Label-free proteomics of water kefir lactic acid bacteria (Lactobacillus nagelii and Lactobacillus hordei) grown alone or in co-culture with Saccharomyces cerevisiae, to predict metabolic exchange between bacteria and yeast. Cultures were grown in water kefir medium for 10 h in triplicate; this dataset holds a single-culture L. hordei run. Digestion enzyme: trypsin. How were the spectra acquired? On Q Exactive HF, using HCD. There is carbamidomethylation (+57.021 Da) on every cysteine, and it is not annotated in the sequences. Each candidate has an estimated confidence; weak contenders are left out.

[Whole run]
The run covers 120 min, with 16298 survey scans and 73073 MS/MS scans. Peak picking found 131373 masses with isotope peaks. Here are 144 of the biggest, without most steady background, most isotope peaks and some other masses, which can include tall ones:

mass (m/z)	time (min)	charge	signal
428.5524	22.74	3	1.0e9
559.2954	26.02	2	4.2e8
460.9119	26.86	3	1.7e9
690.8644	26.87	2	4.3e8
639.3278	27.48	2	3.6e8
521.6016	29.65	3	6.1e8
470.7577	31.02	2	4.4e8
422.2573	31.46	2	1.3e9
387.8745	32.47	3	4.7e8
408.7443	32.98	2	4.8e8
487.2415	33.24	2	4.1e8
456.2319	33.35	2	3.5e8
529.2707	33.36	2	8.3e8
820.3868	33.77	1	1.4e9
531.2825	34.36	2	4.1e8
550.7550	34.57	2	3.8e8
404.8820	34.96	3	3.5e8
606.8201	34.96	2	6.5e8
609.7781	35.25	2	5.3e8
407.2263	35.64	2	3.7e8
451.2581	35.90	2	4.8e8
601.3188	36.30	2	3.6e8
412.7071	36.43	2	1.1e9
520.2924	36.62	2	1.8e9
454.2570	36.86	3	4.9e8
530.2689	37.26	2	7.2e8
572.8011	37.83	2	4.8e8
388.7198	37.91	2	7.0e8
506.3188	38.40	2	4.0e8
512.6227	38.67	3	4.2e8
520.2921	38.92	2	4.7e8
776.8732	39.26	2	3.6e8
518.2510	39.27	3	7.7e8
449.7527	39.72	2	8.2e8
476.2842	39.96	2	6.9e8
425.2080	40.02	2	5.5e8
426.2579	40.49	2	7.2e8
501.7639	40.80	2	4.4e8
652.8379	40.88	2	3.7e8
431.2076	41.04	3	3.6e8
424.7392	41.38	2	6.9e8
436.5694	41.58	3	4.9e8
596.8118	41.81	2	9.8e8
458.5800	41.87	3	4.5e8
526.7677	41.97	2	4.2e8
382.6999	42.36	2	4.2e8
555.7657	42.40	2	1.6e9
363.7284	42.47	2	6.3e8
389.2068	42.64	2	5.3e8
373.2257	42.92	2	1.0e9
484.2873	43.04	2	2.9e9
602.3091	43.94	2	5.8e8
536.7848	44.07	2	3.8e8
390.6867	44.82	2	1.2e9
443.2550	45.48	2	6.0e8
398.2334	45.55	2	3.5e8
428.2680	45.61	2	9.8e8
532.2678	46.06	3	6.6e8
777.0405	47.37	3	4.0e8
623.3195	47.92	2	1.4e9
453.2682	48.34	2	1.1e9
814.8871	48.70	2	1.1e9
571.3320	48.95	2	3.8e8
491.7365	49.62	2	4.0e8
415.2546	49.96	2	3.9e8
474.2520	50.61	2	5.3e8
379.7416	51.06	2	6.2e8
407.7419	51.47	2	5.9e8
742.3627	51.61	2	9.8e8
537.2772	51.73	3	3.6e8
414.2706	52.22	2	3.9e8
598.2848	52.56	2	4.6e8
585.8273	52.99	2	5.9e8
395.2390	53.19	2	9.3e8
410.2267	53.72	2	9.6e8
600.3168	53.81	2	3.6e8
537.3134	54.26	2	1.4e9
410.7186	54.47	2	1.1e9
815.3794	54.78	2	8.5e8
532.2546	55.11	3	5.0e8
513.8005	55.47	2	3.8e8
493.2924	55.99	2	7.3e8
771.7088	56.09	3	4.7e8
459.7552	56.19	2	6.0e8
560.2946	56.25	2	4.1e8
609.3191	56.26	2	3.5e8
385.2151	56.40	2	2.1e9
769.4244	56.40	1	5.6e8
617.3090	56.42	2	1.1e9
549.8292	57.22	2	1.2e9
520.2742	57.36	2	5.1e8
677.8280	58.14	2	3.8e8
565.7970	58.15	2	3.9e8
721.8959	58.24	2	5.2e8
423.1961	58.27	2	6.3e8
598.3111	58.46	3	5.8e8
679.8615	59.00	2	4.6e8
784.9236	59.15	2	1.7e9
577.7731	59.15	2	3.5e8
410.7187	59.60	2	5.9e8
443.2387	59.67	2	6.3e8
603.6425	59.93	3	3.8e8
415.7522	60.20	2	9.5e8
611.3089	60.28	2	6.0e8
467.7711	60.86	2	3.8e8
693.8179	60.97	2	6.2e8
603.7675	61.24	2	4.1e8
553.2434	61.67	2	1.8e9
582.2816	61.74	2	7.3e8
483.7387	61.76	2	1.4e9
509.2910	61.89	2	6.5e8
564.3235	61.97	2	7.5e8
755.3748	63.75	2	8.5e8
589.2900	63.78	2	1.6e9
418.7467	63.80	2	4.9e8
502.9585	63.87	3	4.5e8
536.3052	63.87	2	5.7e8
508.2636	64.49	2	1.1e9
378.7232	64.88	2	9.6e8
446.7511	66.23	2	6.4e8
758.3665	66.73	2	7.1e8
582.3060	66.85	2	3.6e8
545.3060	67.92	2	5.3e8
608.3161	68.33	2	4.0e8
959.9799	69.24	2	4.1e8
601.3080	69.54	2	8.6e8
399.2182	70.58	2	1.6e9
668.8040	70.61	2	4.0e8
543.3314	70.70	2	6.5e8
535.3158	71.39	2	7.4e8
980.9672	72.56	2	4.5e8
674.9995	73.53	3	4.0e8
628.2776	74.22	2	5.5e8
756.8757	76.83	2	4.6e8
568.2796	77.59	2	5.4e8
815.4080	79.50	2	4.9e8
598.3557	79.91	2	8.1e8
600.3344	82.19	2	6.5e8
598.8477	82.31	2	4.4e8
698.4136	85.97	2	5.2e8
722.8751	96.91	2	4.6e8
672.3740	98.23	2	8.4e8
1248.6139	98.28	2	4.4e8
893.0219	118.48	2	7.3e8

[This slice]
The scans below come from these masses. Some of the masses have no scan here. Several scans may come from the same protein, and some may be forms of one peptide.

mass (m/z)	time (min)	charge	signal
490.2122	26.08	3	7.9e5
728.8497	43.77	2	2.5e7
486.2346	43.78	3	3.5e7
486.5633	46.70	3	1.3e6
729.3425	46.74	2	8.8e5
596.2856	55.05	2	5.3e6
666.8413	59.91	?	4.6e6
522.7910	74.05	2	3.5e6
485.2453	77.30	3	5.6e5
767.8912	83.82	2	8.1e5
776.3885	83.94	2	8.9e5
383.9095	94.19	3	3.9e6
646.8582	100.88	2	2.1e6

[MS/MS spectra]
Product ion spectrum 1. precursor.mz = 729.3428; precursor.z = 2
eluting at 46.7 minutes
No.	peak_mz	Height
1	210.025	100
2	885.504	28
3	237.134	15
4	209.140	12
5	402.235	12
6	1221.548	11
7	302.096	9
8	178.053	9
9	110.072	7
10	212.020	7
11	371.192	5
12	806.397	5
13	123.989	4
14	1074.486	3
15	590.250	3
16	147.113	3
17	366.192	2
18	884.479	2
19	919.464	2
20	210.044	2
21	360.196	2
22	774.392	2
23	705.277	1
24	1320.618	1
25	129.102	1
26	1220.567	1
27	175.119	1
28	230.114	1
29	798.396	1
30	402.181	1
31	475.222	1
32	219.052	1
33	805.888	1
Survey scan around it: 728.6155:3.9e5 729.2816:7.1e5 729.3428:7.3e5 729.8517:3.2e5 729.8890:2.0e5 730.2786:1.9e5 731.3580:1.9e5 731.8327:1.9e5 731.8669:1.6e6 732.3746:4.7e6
Assigned peaks: y1 at 175.12, y3 at 360.20, y4 at 475.22, y5 at 590.25, y6 at 705.28, y10 at 1074.49, y11 at 1221.55, y12 at 1320.62, b2 at 237.13, b3-18 at 366.19, a2 at 209.14, int DDA at 302.10, immonium H at 110.07
Shortlist:
1. HVFGAQLN[Deamidated]DDANR 98%
Protein: Cell cycle protein GpsB (gpsB, A0A3Q8C9V1, Liquorilactobacillus hordei)

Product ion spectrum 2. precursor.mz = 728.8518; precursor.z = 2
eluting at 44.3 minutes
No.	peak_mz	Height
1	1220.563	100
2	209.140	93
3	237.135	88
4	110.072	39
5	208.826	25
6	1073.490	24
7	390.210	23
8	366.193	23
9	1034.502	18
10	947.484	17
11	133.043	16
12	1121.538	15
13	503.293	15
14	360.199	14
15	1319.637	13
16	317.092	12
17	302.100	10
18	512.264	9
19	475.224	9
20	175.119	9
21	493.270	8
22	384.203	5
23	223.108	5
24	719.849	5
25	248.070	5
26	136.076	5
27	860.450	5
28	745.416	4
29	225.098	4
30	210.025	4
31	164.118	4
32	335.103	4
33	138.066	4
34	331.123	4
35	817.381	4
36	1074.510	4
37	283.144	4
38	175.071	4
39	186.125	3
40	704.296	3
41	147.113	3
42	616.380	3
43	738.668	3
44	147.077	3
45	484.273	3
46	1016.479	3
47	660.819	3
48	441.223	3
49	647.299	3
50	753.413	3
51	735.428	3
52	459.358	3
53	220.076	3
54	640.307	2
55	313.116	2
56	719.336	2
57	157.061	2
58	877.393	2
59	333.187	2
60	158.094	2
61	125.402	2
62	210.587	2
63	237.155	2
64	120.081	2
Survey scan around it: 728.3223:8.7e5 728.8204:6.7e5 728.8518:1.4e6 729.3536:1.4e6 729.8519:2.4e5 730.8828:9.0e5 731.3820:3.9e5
Compared with scan 1, this peptide measures about 0.98 Da lighter. The peaks in common include that scan's b2, y1, y3 and y4. Shifted by that mass: that scan's y6 to 704.30, y10 to 1073.49, y11 to 1220.56, y12 to 1319.64.
Assigned peaks: y1 at 175.12, y3 at 360.20, y4 at 475.22, y6 at 704.30, y7 at 817.38, y9 at 1016.48, y10 at 1073.49, y11 at 1220.56, y12 at 1319.64, b2 at 237.14, b3 at 384.20, b4 at 441.22, b5 at 512.26, b7 at 753.41, y1-17 at 158.09, b3-18 at 366.19, a2 at 209.14, precursor-18^2 at 719.85, int DDA at 302.10, immonium H at 110.07, immonium F at 120.08
Shortlist:
1. HVFGAQLNDDANR 99%
Protein: Cell cycle protein GpsB (gpsB, A0A3Q8C9V1, Liquorilactobacillus hordei)

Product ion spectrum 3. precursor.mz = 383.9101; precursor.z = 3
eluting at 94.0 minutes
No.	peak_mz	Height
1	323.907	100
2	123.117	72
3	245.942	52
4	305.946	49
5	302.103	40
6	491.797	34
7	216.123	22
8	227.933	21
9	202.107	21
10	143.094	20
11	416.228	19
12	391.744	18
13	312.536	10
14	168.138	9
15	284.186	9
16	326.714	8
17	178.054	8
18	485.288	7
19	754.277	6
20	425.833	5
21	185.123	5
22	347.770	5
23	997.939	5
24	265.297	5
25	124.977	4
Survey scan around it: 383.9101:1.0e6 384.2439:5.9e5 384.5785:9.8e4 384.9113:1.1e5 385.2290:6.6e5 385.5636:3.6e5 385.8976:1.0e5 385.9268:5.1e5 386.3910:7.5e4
Assigned peaks: no ion series assigned
Shortlist: not identified

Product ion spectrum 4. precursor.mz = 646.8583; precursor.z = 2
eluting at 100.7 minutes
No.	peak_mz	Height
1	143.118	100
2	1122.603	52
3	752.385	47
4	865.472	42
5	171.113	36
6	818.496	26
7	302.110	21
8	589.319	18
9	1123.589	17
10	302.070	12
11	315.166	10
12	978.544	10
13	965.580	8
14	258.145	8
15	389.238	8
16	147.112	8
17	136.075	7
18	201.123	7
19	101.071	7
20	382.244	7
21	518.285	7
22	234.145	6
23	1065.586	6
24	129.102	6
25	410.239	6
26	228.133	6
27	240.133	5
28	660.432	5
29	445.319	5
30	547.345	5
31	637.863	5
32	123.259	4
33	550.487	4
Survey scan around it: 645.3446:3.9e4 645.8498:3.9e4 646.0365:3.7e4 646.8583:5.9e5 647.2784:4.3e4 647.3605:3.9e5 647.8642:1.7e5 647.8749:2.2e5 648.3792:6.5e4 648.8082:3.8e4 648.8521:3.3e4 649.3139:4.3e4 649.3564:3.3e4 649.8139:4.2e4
Assigned peaks: y1 at 147.11, y3 at 389.24, y4 at 518.29, y5 at 589.32, y6 at 752.39, y7 at 865.47, y8 at 978.54, y9 at 1065.59, y10 at 1122.60, b2 at 171.11, b3 at 228.13, b4 at 315.17, y1-18 at 129.10, y2-18 at 258.15, b5-18 at 410.24, a2 at 143.12, precursor-18^2 at 637.86, int SL at 201.12, immonium Y at 136.08
Shortlist:
1. GIGSLLYAELEK 99%
Protein: GNAT family N-acetyltransferase (BSQ49_02420, A0A3S6QNG9, Liquorilactobacillus hordei)

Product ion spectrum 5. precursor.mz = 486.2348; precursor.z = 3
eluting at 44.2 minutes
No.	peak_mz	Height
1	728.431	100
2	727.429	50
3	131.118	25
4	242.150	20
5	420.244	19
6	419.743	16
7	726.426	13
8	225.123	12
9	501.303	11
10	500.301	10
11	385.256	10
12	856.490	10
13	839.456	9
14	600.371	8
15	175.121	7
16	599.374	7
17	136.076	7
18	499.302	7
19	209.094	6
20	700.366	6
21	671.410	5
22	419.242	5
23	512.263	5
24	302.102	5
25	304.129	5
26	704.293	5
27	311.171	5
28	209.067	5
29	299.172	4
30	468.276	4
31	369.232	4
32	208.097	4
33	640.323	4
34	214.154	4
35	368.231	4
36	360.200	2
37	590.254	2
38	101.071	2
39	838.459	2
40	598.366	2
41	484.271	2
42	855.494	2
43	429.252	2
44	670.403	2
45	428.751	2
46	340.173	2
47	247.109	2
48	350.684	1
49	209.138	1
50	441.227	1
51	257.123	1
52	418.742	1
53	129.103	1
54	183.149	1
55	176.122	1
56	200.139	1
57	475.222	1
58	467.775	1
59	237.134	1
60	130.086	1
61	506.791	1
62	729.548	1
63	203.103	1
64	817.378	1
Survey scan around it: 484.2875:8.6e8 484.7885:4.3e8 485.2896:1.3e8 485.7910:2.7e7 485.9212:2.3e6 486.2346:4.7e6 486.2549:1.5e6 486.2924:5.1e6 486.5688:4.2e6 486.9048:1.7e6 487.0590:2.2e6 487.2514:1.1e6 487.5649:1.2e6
Same neutral mass as scan 2, in a different charge state and at about the same time. The peaks in common include scan 2's b2, b4, b5, y1, y3, y4, y6 and y7.
Assigned peaks: y1 at 175.12, y3 at 360.20, y4 at 475.22, y5 at 590.25, y6 at 704.29, y7 at 817.38, b2 at 237.13, b4 at 441.23, b5 at 512.26, b6 at 640.32, a2 at 209.14, a5 at 484.27, immonium Q at 101.07
Shortlist:
1. HVFGAQLNDDANR 90%
Protein: Cell cycle protein GpsB (gpsB, A0A3Q8C9V1, Liquorilactobacillus hordei)

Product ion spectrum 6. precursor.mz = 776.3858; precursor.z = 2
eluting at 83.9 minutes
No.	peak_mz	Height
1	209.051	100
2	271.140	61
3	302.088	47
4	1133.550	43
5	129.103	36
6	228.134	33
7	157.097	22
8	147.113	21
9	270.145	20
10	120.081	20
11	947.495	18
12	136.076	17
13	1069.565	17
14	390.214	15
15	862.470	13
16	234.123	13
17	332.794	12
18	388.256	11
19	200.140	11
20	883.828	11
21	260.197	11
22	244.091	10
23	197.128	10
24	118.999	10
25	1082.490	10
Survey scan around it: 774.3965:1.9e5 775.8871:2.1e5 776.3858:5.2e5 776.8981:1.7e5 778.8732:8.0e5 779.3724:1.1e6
Assigned peaks: y1 at 147.11, y2 at 260.20, y3 at 388.26, y8 at 947.50, y10 at 1133.55, b2 at 157.10, b3 at 271.14, y10-64 at 1069.57, a2 at 129.10, int NI-28 at 200.14, int NI at 228.13, int GEG at 244.09, immonium F at 120.08
Shortlist:
1. GVNFGEGNIM[Oxidation]QQIK as its M+1 isotope 99%
Protein: Energy-coupling factor transporter transmembrane protein EcfT (ecfT, A0A3Q8C8M7, Liquorilactobacillus hordei)

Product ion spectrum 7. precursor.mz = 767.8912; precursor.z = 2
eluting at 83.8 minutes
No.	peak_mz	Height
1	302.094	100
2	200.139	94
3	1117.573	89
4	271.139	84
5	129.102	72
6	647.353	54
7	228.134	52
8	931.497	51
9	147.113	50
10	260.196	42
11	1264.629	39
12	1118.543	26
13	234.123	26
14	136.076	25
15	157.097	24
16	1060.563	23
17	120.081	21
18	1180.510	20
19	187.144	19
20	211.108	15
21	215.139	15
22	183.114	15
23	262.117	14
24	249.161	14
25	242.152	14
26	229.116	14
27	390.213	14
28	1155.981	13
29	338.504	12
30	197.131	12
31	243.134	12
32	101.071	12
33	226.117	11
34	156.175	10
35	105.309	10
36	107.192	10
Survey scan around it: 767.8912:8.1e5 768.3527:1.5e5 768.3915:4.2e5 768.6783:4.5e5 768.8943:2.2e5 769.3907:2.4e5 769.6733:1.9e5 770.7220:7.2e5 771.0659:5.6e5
Assigned peaks: y1 at 147.11, y2 at 260.20, y5 at 647.35, y8 at 931.50, y10 at 1117.57, y11 at 1264.63, b2 at 157.10, b3 at 271.14, a2 at 129.10, int NI-28 at 200.14, int NI at 228.13, int NF-28 at 234.12, int NF at 262.12, immonium Q at 101.07, immonium F at 120.08
Shortlist:
1. GVNFGEGNIMQQIK 90%
Protein: Energy-coupling factor transporter transmembrane protein EcfT (ecfT, A0A3Q8C8M7, Liquorilactobacillus hordei)

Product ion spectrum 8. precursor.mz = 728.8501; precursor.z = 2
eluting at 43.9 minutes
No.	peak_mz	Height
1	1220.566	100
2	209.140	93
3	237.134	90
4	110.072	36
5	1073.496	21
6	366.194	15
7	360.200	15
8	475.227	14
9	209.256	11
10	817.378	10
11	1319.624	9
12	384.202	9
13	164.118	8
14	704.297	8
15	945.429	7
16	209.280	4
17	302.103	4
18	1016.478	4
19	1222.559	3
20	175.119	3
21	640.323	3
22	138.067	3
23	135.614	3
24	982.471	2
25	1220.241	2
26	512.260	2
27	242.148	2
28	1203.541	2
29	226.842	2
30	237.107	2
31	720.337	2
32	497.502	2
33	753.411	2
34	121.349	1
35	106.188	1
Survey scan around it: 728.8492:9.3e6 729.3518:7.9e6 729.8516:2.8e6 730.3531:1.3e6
Same neutral mass as scan 5, in a different charge state and at about the same time. The peaks in common include scan 5's b2, b5, b6, y1, y3, y4, y6 and y7.
Assigned peaks: y1 at 175.12, y3 at 360.20, y4 at 475.23, y6 at 704.30, y7 at 817.38, y8 at 945.43, y9 at 1016.48, y10 at 1073.50, y11 at 1220.57, y12 at 1319.62, b2 at 237.13, b3 at 384.20, b5 at 512.26, b6 at 640.32, b7 at 753.41, b9 at 982.47, y11-17 at 1203.54, b3-18 at 366.19, a2 at 209.14, precursor-17^2 at 720.34, int QL at 242.15, immonium H at 110.07
Shortlist:
1. HVFGAQLNDDANR 99%
Protein: Cell cycle protein GpsB (gpsB, A0A3Q8C9V1, Liquorilactobacillus hordei)

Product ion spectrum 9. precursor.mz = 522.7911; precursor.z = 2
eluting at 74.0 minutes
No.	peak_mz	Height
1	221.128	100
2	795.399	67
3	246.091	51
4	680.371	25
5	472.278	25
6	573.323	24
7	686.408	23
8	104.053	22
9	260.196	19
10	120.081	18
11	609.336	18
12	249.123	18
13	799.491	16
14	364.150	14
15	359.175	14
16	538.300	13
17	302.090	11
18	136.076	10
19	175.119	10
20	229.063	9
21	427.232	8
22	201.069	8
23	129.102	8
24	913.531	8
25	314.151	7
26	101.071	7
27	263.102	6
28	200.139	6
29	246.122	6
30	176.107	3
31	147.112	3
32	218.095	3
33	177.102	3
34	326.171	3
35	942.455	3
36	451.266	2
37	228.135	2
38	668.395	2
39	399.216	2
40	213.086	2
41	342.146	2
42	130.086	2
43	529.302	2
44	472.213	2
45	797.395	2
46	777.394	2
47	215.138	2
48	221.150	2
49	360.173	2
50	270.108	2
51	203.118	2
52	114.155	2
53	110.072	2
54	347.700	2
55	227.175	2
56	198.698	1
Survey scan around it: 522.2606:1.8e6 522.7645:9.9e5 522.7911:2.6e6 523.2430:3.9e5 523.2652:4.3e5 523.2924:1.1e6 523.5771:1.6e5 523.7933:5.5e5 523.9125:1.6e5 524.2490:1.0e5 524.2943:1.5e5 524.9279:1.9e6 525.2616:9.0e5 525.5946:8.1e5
Assigned peaks: y1 at 147.11, y2 at 260.20, y4 at 472.28, y5 at 573.32, y6 at 686.41, y7 at 799.49, y8 at 913.53, b2 at 246.09, b3 at 359.18, y1-18 at 129.10, y1-17 at 130.09, y6-18 at 668.40, b2-17 at 229.06, b3-17 at 342.15, a2 at 218.10, int PDI at 326.17, immonium M at 104.05
Shortlist:
1. MNIITPDIK 99%
Protein: GNAT family N-acetyltransferase (BSQ49_02420, A0A3S6QNG9, Liquorilactobacillus hordei)

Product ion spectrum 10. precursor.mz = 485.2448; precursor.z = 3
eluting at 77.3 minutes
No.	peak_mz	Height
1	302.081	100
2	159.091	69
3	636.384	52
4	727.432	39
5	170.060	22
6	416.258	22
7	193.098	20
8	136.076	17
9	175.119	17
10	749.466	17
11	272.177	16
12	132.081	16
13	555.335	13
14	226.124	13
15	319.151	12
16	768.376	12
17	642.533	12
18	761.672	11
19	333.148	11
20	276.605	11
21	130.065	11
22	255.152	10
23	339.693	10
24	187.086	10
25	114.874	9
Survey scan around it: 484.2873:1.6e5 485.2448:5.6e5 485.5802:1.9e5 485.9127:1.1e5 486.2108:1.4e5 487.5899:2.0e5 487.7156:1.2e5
Assigned peaks: no ion series assigned
Shortlist: not identified

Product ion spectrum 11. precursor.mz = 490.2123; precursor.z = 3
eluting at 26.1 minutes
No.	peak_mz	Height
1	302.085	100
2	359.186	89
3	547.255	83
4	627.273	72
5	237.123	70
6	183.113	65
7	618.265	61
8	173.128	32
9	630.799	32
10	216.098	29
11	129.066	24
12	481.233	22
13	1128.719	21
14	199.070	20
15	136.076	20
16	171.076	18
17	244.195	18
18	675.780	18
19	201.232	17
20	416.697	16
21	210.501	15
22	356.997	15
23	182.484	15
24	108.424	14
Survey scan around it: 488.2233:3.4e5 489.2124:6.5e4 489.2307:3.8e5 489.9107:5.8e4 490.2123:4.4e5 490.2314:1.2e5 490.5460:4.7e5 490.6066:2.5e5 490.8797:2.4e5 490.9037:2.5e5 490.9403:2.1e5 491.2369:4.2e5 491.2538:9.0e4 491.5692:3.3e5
Assigned peaks: no ion series assigned
Shortlist: no peptide assigned

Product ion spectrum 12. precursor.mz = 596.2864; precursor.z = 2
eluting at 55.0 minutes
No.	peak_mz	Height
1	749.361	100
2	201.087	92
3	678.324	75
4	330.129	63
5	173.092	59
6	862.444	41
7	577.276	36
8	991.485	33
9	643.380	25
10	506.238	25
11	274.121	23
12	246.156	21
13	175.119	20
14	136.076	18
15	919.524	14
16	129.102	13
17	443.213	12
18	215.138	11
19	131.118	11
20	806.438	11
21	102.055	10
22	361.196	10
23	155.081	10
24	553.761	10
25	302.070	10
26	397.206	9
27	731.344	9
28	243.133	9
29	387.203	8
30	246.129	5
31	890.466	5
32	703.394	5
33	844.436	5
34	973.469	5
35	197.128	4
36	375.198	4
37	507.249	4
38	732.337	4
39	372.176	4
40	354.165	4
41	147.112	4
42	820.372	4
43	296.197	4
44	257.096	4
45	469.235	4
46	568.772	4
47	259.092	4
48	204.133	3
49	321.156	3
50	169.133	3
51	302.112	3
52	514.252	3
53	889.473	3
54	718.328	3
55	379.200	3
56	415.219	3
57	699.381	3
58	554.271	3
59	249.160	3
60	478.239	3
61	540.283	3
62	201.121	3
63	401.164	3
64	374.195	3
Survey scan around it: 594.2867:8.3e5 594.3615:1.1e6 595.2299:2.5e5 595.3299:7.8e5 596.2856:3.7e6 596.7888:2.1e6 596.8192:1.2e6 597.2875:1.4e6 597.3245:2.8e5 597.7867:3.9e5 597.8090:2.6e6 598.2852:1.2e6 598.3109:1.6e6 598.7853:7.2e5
Assigned peaks: y1 at 175.12, y2 at 246.16, y3 at 375.20, y4 at 506.24, y5 at 577.28, y6 at 678.32, y7 at 749.36, y8 at 862.44, y9 at 991.49, b2 at 201.09, b3 at 330.13, b4 at 443.21, b5 at 514.25, y7-18 at 731.34, y7-17 at 732.34, y8-18 at 844.44, y9-18 at 973.47, a2 at 173.09, a4 at 415.22, int EL-28 at 215.14, int EL at 243.13, int EE at 259.09, int EEL-18 at 354.17, int EEL at 372.18, immonium E at 102.06
Shortlist:
1. AEELATAMEAR 99%
Protein: Energy-coupling factor transporter transmembrane protein EcfT (ecfT, A0A3Q8C8M7, Liquorilactobacillus hordei)

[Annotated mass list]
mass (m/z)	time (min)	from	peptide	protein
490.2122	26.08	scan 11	unassigned	-
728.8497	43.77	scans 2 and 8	HVFGAQLNDDANR	gpsB
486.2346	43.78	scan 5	HVFGAQLNDDANR	gpsB
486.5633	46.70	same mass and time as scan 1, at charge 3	HVFGAQLN[Deamidated]DDANR	gpsB
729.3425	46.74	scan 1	HVFGAQLN[Deamidated]DDANR	gpsB
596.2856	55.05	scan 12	AEELATAMEAR	ecfT
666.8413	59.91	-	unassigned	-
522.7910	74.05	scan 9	MNIITPDIK	GNAT family N-acetyltransferase (A0A3S6QNG9)
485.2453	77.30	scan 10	unassigned	-
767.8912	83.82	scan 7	GVNFGEGNIMQQIK	ecfT
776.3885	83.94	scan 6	GVNFGEGNIM[Oxidation]QQIK as its M+1 isotope	ecfT
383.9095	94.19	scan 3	unassigned	-
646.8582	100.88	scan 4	GIGSLLYAELEK	GNAT family N-acetyltransferase (A0A3S6QNG9)

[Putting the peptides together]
- Scans 4 and 9: 2 peptides of GNAT family N-acetyltransferase (BSQ49_02420, A0A3S6QNG9, Liquorilactobacillus hordei). These scans cover residues 1-9 and 101-112 of its 197 residues.
- Scans 6, 7 and 12: 2 peptides of Energy-coupling factor transporter transmembrane protein EcfT (ecfT, A0A3Q8C8M7, Liquorilactobacillus hordei). These scans cover residues 185-198 and 215-225 of its 265 residues.